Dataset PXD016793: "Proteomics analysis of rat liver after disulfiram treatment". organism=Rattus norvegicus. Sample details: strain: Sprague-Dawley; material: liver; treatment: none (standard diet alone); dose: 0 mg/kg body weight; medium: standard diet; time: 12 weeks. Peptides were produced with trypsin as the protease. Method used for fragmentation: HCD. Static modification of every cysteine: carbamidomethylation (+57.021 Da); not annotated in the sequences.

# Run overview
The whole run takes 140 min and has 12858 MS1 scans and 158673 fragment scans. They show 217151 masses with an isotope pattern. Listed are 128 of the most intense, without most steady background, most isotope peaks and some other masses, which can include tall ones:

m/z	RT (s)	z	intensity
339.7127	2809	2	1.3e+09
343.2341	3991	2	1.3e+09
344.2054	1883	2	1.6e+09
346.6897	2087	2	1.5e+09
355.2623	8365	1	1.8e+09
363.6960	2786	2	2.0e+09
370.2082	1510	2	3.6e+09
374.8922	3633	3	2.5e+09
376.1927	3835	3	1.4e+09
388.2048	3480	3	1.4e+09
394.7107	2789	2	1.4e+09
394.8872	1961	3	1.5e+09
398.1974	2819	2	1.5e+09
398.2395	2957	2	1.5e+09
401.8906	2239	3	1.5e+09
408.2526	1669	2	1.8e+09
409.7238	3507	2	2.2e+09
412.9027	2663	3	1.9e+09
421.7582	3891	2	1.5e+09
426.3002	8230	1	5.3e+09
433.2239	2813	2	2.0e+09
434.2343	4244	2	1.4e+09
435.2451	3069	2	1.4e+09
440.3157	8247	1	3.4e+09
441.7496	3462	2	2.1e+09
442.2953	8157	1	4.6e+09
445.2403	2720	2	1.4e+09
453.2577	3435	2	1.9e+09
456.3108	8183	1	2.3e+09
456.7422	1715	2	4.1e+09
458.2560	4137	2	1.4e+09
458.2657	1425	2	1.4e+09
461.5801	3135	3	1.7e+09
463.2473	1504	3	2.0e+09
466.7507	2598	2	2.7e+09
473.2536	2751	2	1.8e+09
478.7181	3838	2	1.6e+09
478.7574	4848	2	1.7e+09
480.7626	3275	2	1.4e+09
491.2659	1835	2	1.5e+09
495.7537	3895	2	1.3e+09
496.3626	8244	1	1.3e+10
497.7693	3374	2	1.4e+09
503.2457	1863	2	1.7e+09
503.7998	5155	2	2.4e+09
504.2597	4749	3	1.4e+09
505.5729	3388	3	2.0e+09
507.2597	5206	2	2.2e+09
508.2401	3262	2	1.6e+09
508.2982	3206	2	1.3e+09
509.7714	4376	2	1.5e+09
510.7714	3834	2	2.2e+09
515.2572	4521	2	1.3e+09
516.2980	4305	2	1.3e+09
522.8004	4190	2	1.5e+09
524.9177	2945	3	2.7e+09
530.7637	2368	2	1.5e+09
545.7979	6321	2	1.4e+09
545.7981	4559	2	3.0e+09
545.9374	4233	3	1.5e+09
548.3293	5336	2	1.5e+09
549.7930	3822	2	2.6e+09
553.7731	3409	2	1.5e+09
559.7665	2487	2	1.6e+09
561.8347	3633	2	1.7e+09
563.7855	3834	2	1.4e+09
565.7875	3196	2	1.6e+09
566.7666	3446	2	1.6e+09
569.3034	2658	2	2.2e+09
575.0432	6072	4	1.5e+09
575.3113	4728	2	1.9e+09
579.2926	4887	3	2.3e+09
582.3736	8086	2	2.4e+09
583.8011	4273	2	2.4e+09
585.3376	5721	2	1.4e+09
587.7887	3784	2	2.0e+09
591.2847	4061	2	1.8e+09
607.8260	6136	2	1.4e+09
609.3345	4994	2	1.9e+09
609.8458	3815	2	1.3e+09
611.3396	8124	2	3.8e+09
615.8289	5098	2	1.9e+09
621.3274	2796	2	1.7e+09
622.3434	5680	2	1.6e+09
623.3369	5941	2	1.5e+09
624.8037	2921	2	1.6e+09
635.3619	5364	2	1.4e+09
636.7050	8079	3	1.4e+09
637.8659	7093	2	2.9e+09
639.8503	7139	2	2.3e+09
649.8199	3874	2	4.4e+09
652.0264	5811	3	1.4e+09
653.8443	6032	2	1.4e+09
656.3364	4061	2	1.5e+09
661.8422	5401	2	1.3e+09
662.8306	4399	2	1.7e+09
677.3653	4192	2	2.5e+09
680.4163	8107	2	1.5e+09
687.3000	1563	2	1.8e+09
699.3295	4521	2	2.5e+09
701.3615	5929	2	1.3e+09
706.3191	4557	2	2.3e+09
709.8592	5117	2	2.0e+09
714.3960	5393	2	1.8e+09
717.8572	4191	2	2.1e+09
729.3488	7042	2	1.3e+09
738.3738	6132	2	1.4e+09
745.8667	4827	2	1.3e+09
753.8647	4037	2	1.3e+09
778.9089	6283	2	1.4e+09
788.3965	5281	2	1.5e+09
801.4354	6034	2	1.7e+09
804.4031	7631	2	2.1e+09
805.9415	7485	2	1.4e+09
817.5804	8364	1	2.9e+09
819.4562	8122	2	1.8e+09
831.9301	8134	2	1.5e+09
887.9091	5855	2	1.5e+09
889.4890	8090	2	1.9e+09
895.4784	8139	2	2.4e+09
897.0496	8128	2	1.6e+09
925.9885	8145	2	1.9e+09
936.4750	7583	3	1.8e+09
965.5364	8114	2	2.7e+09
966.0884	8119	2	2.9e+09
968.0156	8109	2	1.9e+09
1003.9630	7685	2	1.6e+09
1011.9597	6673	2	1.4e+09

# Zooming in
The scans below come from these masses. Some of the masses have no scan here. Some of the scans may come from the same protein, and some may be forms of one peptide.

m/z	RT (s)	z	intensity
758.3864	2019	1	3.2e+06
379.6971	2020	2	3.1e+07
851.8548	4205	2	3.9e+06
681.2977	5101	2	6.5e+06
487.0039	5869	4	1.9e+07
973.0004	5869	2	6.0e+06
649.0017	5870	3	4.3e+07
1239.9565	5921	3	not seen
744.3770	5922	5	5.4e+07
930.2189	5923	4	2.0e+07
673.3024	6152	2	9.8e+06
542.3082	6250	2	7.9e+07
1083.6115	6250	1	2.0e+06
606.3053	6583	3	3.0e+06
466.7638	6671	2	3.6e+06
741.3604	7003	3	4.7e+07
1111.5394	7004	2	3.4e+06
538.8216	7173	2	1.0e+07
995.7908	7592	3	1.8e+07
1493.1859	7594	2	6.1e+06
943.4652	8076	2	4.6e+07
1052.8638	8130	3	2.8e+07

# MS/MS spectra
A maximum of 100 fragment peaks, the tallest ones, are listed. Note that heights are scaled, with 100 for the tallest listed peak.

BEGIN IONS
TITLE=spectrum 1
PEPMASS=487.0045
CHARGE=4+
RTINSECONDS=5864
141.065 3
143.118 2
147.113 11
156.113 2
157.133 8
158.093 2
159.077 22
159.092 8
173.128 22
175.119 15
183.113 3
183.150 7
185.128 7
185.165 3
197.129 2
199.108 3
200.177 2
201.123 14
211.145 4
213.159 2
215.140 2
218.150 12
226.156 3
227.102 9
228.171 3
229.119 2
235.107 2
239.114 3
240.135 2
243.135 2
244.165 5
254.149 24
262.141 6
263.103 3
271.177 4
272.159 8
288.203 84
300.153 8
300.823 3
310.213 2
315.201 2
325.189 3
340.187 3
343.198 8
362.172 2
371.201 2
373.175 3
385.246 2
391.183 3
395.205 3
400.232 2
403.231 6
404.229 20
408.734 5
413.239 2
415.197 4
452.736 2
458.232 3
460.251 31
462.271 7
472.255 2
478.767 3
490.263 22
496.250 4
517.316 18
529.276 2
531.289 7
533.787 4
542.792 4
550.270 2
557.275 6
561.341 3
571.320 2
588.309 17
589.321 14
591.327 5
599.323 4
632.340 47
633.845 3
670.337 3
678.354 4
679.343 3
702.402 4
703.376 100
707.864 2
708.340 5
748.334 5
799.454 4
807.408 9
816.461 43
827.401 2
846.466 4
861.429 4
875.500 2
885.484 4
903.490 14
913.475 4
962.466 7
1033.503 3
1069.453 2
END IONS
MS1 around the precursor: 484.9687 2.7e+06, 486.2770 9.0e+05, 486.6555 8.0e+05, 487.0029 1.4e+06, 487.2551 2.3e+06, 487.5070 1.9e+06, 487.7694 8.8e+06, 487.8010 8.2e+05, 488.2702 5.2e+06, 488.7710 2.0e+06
Identified fragments: 158.093 [y1-NH3] | 175.119 [y1] | 200.177 [a2] | 211.145 [b2-NH3] | 228.171 [b2] | 271.177 [y2-NH3] | 288.203 [y2] | 315.201 [a3] | 325.189 [b3-H2O] | 343.198 [b3] | 362.172 [VDF internal] | 395.205 [SGLH internal] | 403.231 [y3] | 460.251 [y4] | 462.271 [a4] | 472.255 [b4-H2O] | 490.263 [b4] | 531.289 [y5] | 533.787 [b10-H2O^2+] | 542.792 [b10^2+] | 550.270 [y10^2+] | 571.320 [b5-H2O] | 588.309 [y6] | 599.323 [b11^2+] | 670.337 [b12-H2O^2+] | 679.343 [b12^2+] | 707.864 [b13^2+] | 748.334 [y7] | 846.466 [b8] | 861.429 [y8] | 962.466 [y9]
Proposed peptide: KVDFVSGLHTLCGAGDIR 0.99
Source protein: Homogentisate 1,2-dioxygenase (Hgd, A6IR88)
Likely also present: ASLADIWAK/2 at m/z 487.77, with 147.113 [y1] | 159.077 [b2] | 218.150 [y2] | 272.159 [b3] | 404.229 [y3] | 517.316 [y4] | 632.340 [y5] | 703.376 [y6] | 816.461 [y7] | 903.490 [y8]

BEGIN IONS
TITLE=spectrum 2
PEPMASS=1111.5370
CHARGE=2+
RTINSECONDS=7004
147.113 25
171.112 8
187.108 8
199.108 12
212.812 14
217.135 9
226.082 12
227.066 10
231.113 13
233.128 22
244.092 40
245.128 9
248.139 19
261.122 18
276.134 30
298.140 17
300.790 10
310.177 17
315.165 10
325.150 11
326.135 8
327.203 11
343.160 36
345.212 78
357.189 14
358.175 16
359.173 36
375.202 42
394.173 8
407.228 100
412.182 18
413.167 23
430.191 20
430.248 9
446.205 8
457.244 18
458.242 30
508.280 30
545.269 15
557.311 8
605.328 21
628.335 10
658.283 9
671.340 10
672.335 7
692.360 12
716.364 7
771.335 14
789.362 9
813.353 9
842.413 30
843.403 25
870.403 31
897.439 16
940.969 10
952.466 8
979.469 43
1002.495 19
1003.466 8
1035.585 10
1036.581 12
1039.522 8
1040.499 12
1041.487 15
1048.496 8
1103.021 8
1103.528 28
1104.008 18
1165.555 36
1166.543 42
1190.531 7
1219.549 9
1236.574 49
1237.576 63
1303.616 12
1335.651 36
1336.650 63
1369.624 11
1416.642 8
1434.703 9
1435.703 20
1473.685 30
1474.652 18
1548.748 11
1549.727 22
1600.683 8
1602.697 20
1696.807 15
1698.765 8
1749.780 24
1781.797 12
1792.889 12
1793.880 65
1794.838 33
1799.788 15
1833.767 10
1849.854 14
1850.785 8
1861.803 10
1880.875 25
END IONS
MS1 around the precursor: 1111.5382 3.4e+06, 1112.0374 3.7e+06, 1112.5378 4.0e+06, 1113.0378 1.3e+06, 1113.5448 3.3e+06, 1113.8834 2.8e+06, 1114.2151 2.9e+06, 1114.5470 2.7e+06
Identified fragments: 147.113 [y1] | 226.082 [b2-H2O] | 227.066 [b2-NH3] | 244.092 [b2] | 310.177 [y2] | 315.165 [a3] | 325.150 [b3-H2O] | 326.135 [b3-NH3] | 343.160 [b3] | 357.189 [VAW internal] | 359.173 [PFN internal] | 407.228 [y3] | 412.182 [b4-H2O] | 413.167 [b4-NH3] | 430.191 [b4] | 446.205 [SPFN internal] | 458.242 [PFNV internal] | 508.280 [y4] | 557.311 [PFNVV internal] | 671.340 [y5] | 771.335 [b7-NH3] | 842.413 [y7] | 870.403 [b8-NH3] | 979.469 [y8] | 1039.522 [b10-H2O] | 1040.499 [b10-NH3] | 1103.021 [precursor-NH3^2+] | 1165.555 [y9] | 1219.549 [y10-NH3] | 1236.574 [y10] | 1237.576 [y10 isotope] | 1335.651 [y11] | 1434.703 [y12] | 1548.748 [y13] | 1696.807 [b15-H2O] | 1792.889 [y15]
Proposed peptide: QDVSPFNVVAWHGNYTPYK 0.99
Source protein: Homogentisate 1,2-dioxygenase (Hgd, A6IR88)

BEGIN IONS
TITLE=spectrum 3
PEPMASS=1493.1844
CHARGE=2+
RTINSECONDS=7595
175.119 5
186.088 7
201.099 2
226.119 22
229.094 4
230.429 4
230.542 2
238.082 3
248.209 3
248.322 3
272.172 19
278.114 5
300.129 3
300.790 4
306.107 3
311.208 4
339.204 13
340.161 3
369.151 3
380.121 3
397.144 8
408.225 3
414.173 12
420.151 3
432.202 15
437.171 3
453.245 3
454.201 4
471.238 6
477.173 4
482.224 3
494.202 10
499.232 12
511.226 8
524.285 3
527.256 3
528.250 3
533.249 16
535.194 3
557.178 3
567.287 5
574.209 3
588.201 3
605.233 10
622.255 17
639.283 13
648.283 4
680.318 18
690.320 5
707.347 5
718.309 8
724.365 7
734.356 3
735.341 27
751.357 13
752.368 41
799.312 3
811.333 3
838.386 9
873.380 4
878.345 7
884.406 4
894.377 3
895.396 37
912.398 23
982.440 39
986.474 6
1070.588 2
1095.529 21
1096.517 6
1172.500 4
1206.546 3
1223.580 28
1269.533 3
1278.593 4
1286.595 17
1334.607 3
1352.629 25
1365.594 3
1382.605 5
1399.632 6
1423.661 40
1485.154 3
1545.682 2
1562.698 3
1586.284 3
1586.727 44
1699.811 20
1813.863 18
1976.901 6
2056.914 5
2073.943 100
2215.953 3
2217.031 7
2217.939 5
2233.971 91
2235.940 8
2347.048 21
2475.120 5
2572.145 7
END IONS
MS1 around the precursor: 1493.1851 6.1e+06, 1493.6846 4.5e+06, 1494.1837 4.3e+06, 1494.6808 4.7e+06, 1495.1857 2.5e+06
Identified fragments: 175.119 [y1] | 186.088 [b2] | 201.099 [NN-CO internal] | 226.119 [PQ internal] | 229.094 [NN internal] | 272.172 [y2] | 278.114 [YN internal] | 300.129 [b3] | 339.204 [PQI internal] | 340.161 [NPQ internal] | 397.144 [b4-NH3] | 414.173 [b4] | 432.202 [y3] | 453.245 [NPQI internal] | 454.201 [QNNP internal] | 494.202 [b5-NH3] | 499.232 [PQIC internal] | 511.226 [b5] | 533.249 [y4] | 535.194 [CPYN internal] | 622.255 [b6-NH3] | 639.283 [b6] | 680.318 [y5] | 734.356 [b7-H2O] | 735.341 [b7-NH3] | 751.357 [y6] | 752.368 [b7] | 838.386 [y7] | 884.406 [a8] | 894.377 [b8-H2O] | 895.396 [y8] | 912.398 [b8] | 982.440 [y9] | 1095.529 [y10] | 1172.500 [b10] | 1206.546 [y11-NH3] | 1223.580 [y11] | 1269.533 [b11-NH3] | 1286.595 [y22^2+] | 1334.607 [y12-H2O] | 1352.629 [y12] | 1382.605 [b12-NH3] | 1399.632 [b12] | 1423.661 [y13] | 1545.682 [b13-NH3] | 1562.698 [b13] | 1586.727 [y14] | 1699.811 [y15] | 1813.863 [y16] | 1976.901 [y17] | 2056.914 [y18-NH3] | 2073.943 [y18] | 2215.953 [y19-H2O] | 2217.031 [b20-H2O] | 2233.971 [y19] | 2347.048 [y20] | 2475.120 [y21]
Proposed peptide: GQNNPQICPYNLYAEQLSGSAFTCPR 0.99
Source protein: Homogentisate 1,2-dioxygenase (Hgd, A6IR88)

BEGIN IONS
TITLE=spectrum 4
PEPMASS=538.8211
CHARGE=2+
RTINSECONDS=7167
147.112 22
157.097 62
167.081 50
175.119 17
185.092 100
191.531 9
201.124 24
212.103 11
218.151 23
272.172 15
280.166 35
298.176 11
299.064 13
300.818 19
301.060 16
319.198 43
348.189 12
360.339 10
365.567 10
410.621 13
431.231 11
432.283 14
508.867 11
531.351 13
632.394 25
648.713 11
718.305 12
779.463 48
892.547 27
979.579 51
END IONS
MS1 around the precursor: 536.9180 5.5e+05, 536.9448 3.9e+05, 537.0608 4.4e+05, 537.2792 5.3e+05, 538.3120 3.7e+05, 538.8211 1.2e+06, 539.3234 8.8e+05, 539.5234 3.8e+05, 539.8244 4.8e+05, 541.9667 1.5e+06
Identified fragments: 147.112 [y1] | 157.097 [a2] | 167.081 [b2-H2O] | 185.092 [b2] | 201.124 [y2-NH3] | 218.151 [y2] | 280.166 [b3-H2O] | 298.176 [b3] | 319.198 [y3] | 348.189 [SIF internal] | 432.283 [y4] | 531.351 [y5] | 632.394 [y6] | 779.463 [y7] | 892.547 [y8] | 979.579 [y9]
Proposed peptide: PSIFTVLTAK 0.99
Source protein: Homogentisate 1,2-dioxygenase (Hgd, A6IR88)

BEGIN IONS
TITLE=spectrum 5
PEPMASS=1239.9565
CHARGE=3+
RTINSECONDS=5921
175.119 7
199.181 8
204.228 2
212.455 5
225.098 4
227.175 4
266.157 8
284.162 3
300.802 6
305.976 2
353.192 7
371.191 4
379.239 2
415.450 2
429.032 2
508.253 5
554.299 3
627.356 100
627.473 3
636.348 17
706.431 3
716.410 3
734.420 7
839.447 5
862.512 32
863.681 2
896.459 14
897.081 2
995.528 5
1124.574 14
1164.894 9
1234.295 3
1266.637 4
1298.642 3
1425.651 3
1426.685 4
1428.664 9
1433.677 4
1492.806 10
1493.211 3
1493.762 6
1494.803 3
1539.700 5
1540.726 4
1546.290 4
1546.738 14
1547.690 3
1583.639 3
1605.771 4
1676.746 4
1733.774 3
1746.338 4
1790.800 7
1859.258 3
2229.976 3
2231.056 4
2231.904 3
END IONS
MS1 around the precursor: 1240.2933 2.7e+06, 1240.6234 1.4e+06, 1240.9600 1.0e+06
Identified fragments: 175.119 [y1] | 199.181 [a2] | 225.098 [SH internal] | 227.175 [b2] | 284.162 [PSV internal] | 353.192 [SHK internal] | 371.191 [PSVS internal] | 508.253 [PSVSH internal] | 627.356 [y5] | 636.348 [PSVSHK internal] | 716.410 [b7-H2O] | 734.420 [b7] | 839.447 [y7] | 862.512 [b8] | 896.459 [y8] | 995.528 [y9] | 1124.574 [y10] | 1234.295 [precursor-NH3^3+] | 1425.651 [y12] | 1428.664 [y25^2+] | 1492.806 [b14] | 1539.700 [y13] | 1676.746 [y14] | 1746.338 [y31^2+] | 1790.800 [y15]
Proposed peptide: ILPSVSHKPFASIDQGHINHNWDEVGPDPNQLR 0.90
Source protein: Homogentisate 1,2-dioxygenase (Hgd, A6IR88)

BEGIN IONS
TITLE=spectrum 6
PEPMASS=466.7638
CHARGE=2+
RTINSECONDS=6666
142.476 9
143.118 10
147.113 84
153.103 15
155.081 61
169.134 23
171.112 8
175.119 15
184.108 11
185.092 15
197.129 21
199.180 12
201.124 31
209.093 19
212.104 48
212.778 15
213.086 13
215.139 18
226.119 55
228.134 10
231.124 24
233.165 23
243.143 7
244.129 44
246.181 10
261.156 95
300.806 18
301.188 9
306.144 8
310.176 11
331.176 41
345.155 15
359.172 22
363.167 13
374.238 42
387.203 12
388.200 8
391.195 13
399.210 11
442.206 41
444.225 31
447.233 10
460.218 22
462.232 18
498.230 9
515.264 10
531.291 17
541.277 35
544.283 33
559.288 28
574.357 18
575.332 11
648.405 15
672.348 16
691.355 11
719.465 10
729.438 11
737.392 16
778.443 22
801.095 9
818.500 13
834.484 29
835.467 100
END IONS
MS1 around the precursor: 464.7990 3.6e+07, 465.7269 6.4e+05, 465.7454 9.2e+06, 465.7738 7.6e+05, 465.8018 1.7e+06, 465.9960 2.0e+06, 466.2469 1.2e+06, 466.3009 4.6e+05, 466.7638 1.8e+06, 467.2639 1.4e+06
Identified fragments: 147.113 [y1] | 155.081 [b2] | 184.108 [a3] | 201.124 [TV internal] | 212.104 [b3] | 228.134 [IN internal] | 243.143 [y2-H2O] | 244.129 [y2-NH3] | 261.156 [y2] | 306.144 [GFT internal] | 331.176 [a4] | 359.172 [b4] | 363.167 [GGFT internal] | 374.238 [y3] | 442.206 [b5-H2O] | 460.218 [b5] | 531.291 [a6] | 541.277 [b6-H2O] | 559.288 [b6] | 574.357 [y5] | 778.443 [y7] | 835.467 [y8]
Proposed peptide: PGGFTVINK 0.99
Source protein: Homogentisate 1,2-dioxygenase (Hgd, A6IR88)

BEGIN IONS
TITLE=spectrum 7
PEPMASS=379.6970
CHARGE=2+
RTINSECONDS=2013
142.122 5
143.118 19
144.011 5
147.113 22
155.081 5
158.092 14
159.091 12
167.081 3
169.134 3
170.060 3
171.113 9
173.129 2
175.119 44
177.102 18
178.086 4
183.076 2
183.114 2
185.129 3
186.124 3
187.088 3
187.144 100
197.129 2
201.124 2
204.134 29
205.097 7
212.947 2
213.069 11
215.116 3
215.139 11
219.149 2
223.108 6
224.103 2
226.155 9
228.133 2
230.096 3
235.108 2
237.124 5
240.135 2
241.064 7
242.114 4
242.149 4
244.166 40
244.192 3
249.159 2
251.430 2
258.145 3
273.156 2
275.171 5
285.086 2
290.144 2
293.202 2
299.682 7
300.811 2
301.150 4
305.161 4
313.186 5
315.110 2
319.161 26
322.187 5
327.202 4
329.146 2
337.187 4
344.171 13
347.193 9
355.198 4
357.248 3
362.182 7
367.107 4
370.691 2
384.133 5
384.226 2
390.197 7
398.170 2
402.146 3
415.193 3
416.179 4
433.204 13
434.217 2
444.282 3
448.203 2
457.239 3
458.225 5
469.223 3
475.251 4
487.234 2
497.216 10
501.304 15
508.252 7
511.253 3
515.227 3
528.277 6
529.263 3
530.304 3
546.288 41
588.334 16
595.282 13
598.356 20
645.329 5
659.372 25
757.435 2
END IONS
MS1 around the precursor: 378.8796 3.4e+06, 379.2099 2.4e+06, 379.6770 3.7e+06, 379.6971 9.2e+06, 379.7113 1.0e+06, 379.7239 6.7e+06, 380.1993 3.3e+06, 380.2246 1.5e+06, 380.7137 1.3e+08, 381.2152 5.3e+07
Identified fragments: 147.113 [y1] | 226.155 [y2-H2O] | 230.096 [a2] | 242.149 [y5-H2O^2+] | 244.166 [y2] | 299.682 [y6^2+] | 315.110 [b3] | 357.248 [y3] | 370.691 [precursor-H2O^2+] | 384.133 [b4-H2O] | 402.146 [b4] | 444.282 [y4] | 487.234 [a5] | 497.216 [b5-H2O] | 501.304 [y5] | 515.227 [b5] | 598.356 [y6]
Proposed peptide: CPGSLPK 0.99
Source protein: Homogentisate 1,2-dioxygenase (Hgd, A6IR88)

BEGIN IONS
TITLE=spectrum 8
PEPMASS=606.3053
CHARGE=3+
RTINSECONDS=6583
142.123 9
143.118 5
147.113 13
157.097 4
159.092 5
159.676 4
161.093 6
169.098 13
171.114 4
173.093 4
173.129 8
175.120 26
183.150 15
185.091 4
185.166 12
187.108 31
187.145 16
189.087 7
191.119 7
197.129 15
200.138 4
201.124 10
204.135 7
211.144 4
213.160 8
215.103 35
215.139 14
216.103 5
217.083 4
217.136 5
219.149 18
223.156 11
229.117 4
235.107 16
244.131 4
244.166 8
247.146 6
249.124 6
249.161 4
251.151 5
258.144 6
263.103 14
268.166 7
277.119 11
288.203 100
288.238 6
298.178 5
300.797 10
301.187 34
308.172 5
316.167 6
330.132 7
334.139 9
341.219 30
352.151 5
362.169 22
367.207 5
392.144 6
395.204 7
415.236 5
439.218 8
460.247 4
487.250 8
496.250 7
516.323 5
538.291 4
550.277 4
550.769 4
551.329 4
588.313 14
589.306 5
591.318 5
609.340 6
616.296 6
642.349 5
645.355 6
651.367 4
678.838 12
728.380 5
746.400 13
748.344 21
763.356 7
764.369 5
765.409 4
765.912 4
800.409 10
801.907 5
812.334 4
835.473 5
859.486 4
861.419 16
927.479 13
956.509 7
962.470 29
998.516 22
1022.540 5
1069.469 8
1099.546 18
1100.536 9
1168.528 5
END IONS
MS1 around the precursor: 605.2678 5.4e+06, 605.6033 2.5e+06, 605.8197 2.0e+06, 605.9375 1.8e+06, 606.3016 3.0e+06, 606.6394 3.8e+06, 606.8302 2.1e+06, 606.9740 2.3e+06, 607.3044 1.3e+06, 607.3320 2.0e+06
Relative to scan 1, this peptide measures about 128.09 Da lighter. Shared peaks include that scan's y1, y2, y4, y6, y7, y8, y9 and y10^2+. Moved by the same mass: scan 1's b3 to 215.103 (b2 here), b4 to 362.169 (b3 here).
Identified fragments: 175.120 [y1] | 187.108 [a2] | 215.103 [b2] | 244.131 [VSG internal] | 258.144 [SGL internal] | 288.203 [y2] | 308.172 [GLH internal] | 362.169 [b3] | 395.204 [SGLH internal] | 460.247 [y4] | 550.277 [y10^2+] | 588.313 [y6] | 678.838 [y13^2+] | 728.380 [y14^2+] | 748.344 [y7] | 801.907 [y15^2+] | 861.419 [y8] | 962.470 [y9] | 1099.546 [y10]
Proposed peptide: VDFVSGLHTLCGAGDIR 0.99
Source protein: Homogentisate 1,2-dioxygenase (Hgd, A6IR88)
Likely also present: LTAFELVYEK/2 at m/z 606.83, with 147.113 [y1] | 215.139 [b2] | 439.218 [y3] | 538.291 [y4] | 651.367 [y5] | 927.479 [y7] | 998.516 [y8]

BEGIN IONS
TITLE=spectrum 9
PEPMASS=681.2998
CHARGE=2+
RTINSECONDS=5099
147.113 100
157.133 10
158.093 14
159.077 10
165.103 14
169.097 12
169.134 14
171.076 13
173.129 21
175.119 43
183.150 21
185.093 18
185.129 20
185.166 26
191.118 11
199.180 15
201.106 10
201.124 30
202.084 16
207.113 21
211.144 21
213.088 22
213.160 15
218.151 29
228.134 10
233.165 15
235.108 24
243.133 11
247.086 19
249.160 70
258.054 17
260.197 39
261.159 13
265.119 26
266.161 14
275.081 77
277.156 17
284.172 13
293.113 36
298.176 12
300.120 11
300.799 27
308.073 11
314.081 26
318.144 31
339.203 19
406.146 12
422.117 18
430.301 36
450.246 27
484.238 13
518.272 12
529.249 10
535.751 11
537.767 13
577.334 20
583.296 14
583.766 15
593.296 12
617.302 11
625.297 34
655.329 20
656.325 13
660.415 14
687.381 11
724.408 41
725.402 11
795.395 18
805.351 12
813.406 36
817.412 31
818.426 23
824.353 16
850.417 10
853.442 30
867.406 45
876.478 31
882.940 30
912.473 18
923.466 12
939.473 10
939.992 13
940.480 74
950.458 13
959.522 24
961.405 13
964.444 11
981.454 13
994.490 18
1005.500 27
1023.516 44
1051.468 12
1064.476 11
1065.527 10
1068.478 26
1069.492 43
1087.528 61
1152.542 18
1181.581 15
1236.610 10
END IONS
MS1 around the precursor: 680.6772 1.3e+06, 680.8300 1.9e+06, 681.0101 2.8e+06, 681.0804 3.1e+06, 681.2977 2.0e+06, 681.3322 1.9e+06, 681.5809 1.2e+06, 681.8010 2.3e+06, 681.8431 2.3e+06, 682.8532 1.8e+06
Identified fragments: 147.113 [y1] | 247.086 [a2] | 258.054 [b2-NH3] | 260.197 [y2] | 275.081 [b2] | 422.117 [b3] | 430.301 [y4] | 535.751 [y9-NH3^2+] | 577.334 [y5] | 724.408 [y6] | 853.442 [y7] | 876.478 [y8-CH4SO] | 940.480 [y8] | 1023.516 [y9-CH4SO] | 1069.492 [y9-H2O] | 1087.528 [y9]
Proposed peptide: NCM(ox)SEFM(ox)GLIK 0.99
Source protein: Homogentisate 1,2-dioxygenase (Hgd, A6IR88)

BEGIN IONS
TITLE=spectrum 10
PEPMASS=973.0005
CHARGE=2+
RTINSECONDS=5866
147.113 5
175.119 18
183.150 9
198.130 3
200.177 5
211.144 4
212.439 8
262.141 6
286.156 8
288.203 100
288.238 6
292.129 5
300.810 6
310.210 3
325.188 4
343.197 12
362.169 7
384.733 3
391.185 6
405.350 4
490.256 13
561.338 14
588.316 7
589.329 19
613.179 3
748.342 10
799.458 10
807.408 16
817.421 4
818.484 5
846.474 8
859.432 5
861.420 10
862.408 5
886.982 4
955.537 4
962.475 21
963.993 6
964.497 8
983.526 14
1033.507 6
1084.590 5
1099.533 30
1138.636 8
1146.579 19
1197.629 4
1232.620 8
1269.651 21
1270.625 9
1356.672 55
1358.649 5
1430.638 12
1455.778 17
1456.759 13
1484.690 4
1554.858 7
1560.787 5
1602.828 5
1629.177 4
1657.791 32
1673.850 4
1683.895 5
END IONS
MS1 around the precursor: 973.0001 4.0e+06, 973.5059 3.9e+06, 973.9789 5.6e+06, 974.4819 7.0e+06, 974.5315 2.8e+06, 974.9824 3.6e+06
Same neutral mass as scan 1, at another charge and at about the same time. Recurring here: scan 1's b4, b8, y1, y2, y6, y7, y8 and y9.
Identified fragments: 175.119 [y1] | 200.177 [a2] | 211.144 [b2-NH3] | 288.203 [y2] | 325.188 [b3-H2O] | 343.197 [b3] | 362.169 [VDF internal] | 490.256 [b4] | 561.338 [a5] | 588.316 [y6] | 589.329 [b5] | 748.342 [y7] | 818.484 [a8] | 846.474 [b8] | 859.432 [y16^2+] | 861.420 [y8] | 955.537 [a9] | 962.475 [y9] | 963.993 [precursor-H2O^2+] | 964.497 [precursor-NH3^2+] | 983.526 [b9] | 1084.590 [b10] | 1099.533 [y10] | 1269.651 [y12] | 1356.672 [y13] | 1602.828 [y15] | 1657.791 [b16]
Proposed peptide: KVDFVSGLHTLCGAGDIR 0.99
Source protein: Homogentisate 1,2-dioxygenase (Hgd, A6IR88)

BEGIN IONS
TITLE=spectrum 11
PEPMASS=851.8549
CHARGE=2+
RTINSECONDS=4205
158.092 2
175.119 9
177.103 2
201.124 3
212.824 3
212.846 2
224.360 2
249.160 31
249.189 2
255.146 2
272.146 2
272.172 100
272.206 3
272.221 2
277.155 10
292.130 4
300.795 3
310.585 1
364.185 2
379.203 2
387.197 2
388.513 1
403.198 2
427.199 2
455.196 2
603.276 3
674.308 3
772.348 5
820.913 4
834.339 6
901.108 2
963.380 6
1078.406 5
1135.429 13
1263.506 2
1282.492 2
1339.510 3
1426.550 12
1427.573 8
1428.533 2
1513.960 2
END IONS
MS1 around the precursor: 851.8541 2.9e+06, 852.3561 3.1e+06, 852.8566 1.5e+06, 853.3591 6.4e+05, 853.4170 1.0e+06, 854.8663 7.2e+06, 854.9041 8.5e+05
Identified fragments: 158.092 [y1-NH3] | 175.119 [y1] | 201.124 [IS internal] | 249.160 [a2] | 255.146 [y2-NH3] | 272.172 [y2] | 277.155 [b2] | 292.130 [SGF internal] | 364.185 [b3] | 387.197 [y3] | 403.198 [b4-H2O] | 603.276 [y5] | 674.308 [y6] | 834.339 [y7] | 963.380 [y8] | 1078.406 [y9] | 1135.429 [y10] | 1282.492 [y11] | 1339.510 [y12] | 1426.550 [y13]
Proposed peptide: YISGFGN(deam)ECASEDPR 0.99
Source protein: Homogentisate 1,2-dioxygenase (Hgd, A6IR88)

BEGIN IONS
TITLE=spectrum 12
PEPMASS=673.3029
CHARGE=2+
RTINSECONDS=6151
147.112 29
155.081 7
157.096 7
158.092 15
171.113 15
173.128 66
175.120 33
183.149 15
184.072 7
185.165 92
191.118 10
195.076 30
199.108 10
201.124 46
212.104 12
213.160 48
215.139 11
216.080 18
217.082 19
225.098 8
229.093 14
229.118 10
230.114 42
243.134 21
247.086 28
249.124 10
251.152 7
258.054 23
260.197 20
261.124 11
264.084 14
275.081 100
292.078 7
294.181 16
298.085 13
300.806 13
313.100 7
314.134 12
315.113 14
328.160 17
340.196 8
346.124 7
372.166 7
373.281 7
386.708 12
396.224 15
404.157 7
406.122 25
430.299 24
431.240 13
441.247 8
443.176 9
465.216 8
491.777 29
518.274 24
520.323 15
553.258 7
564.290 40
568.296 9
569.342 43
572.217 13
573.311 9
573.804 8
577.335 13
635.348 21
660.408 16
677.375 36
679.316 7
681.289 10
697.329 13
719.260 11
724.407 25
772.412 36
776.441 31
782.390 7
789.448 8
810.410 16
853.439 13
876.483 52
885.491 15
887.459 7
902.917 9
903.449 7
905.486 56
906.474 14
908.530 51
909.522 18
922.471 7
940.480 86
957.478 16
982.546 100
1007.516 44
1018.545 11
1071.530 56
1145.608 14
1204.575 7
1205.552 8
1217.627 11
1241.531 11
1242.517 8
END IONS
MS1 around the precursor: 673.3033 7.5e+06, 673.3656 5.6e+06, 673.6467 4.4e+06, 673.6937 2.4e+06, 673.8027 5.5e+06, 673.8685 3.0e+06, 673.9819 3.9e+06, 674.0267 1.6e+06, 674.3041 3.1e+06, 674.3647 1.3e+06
Compared with scan 9, this peptide measures about 15.99 Da lighter. Recurring here: scan 9's b2, y1, y2, y4, y5, y6, y7 and y8. Moved by the same mass: that scan's b3 to 406.122, y9 to 1071.530.
Identified fragments: 147.112 [y1] | 247.086 [a2] | 258.054 [b2-NH3] | 260.197 [y2] | 275.081 [b2] | 373.281 [y3] | 406.122 [b3] | 430.299 [y4] | 465.216 [FM(ox)GL internal] | 577.335 [y5] | 660.408 [y6-CH4SO] | 724.407 [y6] | 789.448 [y7-CH4SO] | 853.439 [y7] | 876.483 [y8-CH4SO] | 922.471 [y8-H2O] | 940.480 [y8] | 1007.516 [y9-CH4SO] | 1071.530 [y9]
Proposed peptide: NCMSEFM(ox)GLIK 0.99
Source protein: Homogentisate 1,2-dioxygenase (Hgd, A6IR88)
Likely also present: VGGNIEVLGFNAR/2 at m/z 673.37, with 157.096 [b2] | 175.120 [y1] | 328.160 [b4] | 441.247 [b5] | 564.290 [y5] | 677.375 [y6] | 776.441 [y7] | 905.486 [y8]

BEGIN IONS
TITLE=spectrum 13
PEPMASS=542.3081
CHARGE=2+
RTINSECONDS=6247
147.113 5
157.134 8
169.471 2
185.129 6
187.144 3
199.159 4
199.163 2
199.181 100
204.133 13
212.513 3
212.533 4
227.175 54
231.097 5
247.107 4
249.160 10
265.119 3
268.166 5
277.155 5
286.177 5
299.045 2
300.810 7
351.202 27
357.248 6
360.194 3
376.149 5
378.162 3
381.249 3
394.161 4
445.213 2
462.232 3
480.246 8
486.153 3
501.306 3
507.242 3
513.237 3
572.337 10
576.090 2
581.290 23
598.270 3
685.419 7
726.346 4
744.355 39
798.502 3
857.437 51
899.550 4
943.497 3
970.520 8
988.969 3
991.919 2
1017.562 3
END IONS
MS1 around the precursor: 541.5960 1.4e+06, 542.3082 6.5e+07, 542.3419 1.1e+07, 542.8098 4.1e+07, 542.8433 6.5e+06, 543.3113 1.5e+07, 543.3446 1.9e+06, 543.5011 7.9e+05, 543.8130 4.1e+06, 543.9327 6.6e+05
Identified fragments: 147.113 [y1] | 199.181 [a2] | 204.133 [y2] | 227.175 [b2] | 231.097 [TE internal] | 247.107 [YT-H2O internal] | 249.160 [IY-CO internal] | 265.119 [YT internal] | 277.155 [IY internal] | 351.202 [y3] | 376.149 [YTE-H2O internal] | 378.162 [TEF internal] | 394.161 [YTE internal] | 462.232 [y4-H2O] | 480.246 [y4] | 507.242 [IYTE internal] | 581.290 [y5] | 726.346 [y6-H2O] | 744.355 [y6] | 857.437 [y7] | 970.520 [y8]
Proposed peptide: LLIYTEFGK 0.99
Source protein: Homogentisate 1,2-dioxygenase (Hgd, A6IR88)
Likely also present: ALTLIAGSPLK/2 at m/z 542.34, with 185.129 [b2] | 286.177 [b3] | 357.248 [y3] | 572.337 [y6] | 685.419 [y7] | 798.502 [y8] | 899.550 [y9]

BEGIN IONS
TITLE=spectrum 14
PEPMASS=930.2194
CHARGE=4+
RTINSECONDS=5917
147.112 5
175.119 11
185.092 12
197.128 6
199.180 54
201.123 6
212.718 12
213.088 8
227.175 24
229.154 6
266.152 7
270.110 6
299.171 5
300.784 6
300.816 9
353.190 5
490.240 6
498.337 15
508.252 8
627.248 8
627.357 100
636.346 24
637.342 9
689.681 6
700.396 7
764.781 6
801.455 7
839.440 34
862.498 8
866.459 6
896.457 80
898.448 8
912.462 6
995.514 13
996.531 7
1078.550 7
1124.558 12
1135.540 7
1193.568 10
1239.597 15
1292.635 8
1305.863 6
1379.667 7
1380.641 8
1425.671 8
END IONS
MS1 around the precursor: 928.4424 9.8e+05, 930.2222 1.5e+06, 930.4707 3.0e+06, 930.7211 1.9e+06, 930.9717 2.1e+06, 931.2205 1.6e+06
Same neutral mass as scan 5, at another charge and at about the same time. The peaks in common include scan 5's b2, y1, y5, y7, y8, y9, y10 and y12.
Identified fragments: 175.119 [y1] | 185.092 [PS internal] | 199.180 [a2] | 201.123 [SI internal] | 213.088 [PD internal] | 227.175 [b2] | 270.110 [GPD internal] | 353.190 [SHK internal] | 508.252 [PSVSH internal] | 627.357 [y5] | 636.346 [PSVSHK internal] | 839.440 [y7] | 896.457 [y8] | 995.514 [y9] | 1124.558 [y10] | 1239.597 [y11] | 1425.671 [y12]
Proposed peptide: ILPSVSHKPFASIDQGHINHNWDEVGPDPNQLR 0.90
Source protein: Homogentisate 1,2-dioxygenase (Hgd, A6IR88)

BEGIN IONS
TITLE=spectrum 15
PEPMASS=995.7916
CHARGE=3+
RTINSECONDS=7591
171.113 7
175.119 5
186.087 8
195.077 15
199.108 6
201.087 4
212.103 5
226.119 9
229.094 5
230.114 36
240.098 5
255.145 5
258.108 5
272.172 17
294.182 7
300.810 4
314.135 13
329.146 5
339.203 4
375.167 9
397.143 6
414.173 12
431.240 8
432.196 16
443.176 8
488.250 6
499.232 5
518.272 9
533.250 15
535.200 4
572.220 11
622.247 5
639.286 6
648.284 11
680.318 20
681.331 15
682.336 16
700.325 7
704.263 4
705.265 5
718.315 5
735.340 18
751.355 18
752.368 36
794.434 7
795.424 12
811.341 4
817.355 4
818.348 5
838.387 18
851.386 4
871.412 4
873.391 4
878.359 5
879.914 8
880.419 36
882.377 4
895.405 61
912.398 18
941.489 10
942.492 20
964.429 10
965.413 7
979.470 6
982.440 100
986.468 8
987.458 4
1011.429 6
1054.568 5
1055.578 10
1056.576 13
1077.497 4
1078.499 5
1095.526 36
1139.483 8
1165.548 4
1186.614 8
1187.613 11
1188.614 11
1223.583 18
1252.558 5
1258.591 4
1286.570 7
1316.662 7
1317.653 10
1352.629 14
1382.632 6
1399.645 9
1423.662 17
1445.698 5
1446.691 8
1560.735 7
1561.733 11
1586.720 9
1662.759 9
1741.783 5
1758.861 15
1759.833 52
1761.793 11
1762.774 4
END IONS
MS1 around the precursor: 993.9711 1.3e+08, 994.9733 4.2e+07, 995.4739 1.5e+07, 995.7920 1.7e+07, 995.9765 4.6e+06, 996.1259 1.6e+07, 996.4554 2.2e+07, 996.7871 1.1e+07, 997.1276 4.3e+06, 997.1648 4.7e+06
The same neutral mass as scan 3, at another charge and at about the same time. Shared peaks include scan 3's y7, y8, y9, y10, y11, y12, y13 and y14.
Identified fragments: 175.119 [y1] | 186.087 [b2] | 201.087 [AE internal] | 212.103 [NP internal] | 226.119 [PQ internal] | 229.094 [NN internal] | 230.114 [EQ-CO internal] | 240.098 [EQ-H2O internal] | 255.145 [y2-NH3] | 258.108 [EQ internal] | 272.172 [y2] | 329.146 [AEQ internal] | 339.203 [PQI internal] | 375.167 [PYN internal] | 397.143 [b4-NH3] | 414.173 [b4] | 488.250 [PYNL internal] | 499.232 [PQIC internal] | 533.250 [y4] | 535.200 [CPYN internal] | 639.286 [b6] | 680.318 [y5] | 735.340 [b7-NH3] | 751.355 [y6] | 752.368 [b7] | 838.387 [y7] | 895.405 [y8] | 912.398 [b8] | 964.429 [y9-H2O] | 965.413 [y9-NH3] | 982.440 [y9] | 1078.499 [y10-NH3] | 1095.526 [y10] | 1223.583 [y11] | 1352.629 [y12] | 1399.645 [b12] | 1423.662 [y13] | 1586.720 [y14] | 1762.774 [b15]
Proposed peptide: GQNNPQICPYNLYAEQLSGSAFTCPR 0.99
Source protein: Homogentisate 1,2-dioxygenase (Hgd, A6IR88)

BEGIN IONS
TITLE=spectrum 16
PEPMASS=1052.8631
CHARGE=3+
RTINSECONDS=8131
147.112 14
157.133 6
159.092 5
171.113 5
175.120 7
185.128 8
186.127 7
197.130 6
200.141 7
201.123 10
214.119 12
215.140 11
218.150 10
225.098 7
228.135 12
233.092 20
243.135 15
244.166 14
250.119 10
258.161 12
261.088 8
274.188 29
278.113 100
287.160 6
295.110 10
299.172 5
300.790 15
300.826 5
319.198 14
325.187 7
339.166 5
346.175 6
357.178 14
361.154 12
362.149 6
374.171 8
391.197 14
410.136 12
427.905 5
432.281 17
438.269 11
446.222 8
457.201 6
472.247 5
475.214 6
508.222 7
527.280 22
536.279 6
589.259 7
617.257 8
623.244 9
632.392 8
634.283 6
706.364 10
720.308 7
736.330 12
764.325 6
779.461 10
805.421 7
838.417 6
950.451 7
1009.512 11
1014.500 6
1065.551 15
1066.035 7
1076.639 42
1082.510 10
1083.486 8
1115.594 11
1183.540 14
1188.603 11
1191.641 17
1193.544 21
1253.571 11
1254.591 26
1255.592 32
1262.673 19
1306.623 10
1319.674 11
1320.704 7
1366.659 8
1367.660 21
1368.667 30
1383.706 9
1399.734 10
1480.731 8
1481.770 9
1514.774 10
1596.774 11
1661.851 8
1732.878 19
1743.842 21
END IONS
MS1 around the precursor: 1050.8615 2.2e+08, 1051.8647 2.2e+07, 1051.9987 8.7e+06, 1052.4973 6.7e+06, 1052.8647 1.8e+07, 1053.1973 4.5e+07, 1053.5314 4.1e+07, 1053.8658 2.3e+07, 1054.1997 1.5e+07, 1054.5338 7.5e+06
Relative to scan 4, this peptide measures about 2079.94 Da heavier. Recurring here: that scan's y1, y2, y3, y4, y6 and y7.
Identified fragments: 147.112 [y1] | 200.141 [y2-H2O] | 201.123 [y2-NH3] | 218.150 [y2] | 250.119 [a2] | 261.088 [b2-NH3] | 278.113 [b2] | 299.172 [INA internal] | 319.198 [y3] | 339.166 [NLE-H2O internal] | 357.178 [NLE internal] | 374.171 [b3-NH3] | 391.197 [b3] | 432.281 [y4] | 438.269 [y8-NH3^2+] | 508.222 [NFM(ox)V internal] | 617.257 [b5-NH3] | 632.392 [y6] | 634.283 [b5] | 764.325 [b6-NH3] | 779.461 [y7] | 1065.551 [y20^2+] | 1076.639 [y10] | 1188.603 [y22^2+] | 1191.641 [y11] | 1254.591 [b10] | 1255.592 [b10 isotope] | 1383.706 [y25^2+] | 1399.734 [y13] | 1514.774 [y14] | 1661.851 [y15] | 1732.878 [y16]
Proposed peptide: YNLENFM(ox)VINAVAFDHADPSIFTVLTAK 0.99
Source protein: Homogentisate 1,2-dioxygenase (Hgd, A6IR88)

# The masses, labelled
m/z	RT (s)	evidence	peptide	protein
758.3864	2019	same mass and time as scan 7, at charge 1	CPGSLPK	Hgd
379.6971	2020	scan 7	CPGSLPK	Hgd
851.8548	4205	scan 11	YISGFGN(deam)ECASEDPR	Hgd
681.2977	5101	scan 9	NCM(ox)SEFM(ox)GLIK	Hgd
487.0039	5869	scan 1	KVDFVSGLHTLCGAGDIR	Hgd
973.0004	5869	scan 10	KVDFVSGLHTLCGAGDIR	Hgd
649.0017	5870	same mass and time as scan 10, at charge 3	KVDFVSGLHTLCGAGDIR	Hgd
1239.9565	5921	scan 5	ILPSVSHKPFASIDQGHINHNWDEVGPDPNQLR	Hgd
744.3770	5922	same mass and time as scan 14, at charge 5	ILPSVSHKPFASIDQGHINHNWDEVGPDPNQLR	Hgd
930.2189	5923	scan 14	ILPSVSHKPFASIDQGHINHNWDEVGPDPNQLR	Hgd
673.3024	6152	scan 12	NCMSEFM(ox)GLIK	Hgd
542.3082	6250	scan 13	LLIYTEFGK	Hgd
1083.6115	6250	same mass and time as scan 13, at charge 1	LLIYTEFGK	Hgd
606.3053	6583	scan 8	VDFVSGLHTLCGAGDIR	Hgd
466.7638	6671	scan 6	PGGFTVINK	Hgd
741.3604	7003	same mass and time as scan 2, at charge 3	QDVSPFNVVAWHGNYTPYK	Hgd
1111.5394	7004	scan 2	QDVSPFNVVAWHGNYTPYK	Hgd
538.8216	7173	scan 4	PSIFTVLTAK	Hgd
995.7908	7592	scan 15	GQNNPQICPYNLYAEQLSGSAFTCPR	Hgd
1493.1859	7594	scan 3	GQNNPQICPYNLYAEQLSGSAFTCPR	Hgd
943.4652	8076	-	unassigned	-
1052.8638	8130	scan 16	YNLENFM(ox)VINAVAFDHADPSIFTVLTAK	Hgd

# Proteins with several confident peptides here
- Scans 1, 2, 3, 4, 5, 6, 7, 8, 9, 10, 11, 12, 13, 14, 15 and 16: 12 peptides of Homogentisate 1,2-dioxygenase (Hgd, A6IR88). These scans cover residues 6-53, 64-96, 109-126, 163-171, 240-248, 258-304 and 337-347 of its 445 residues.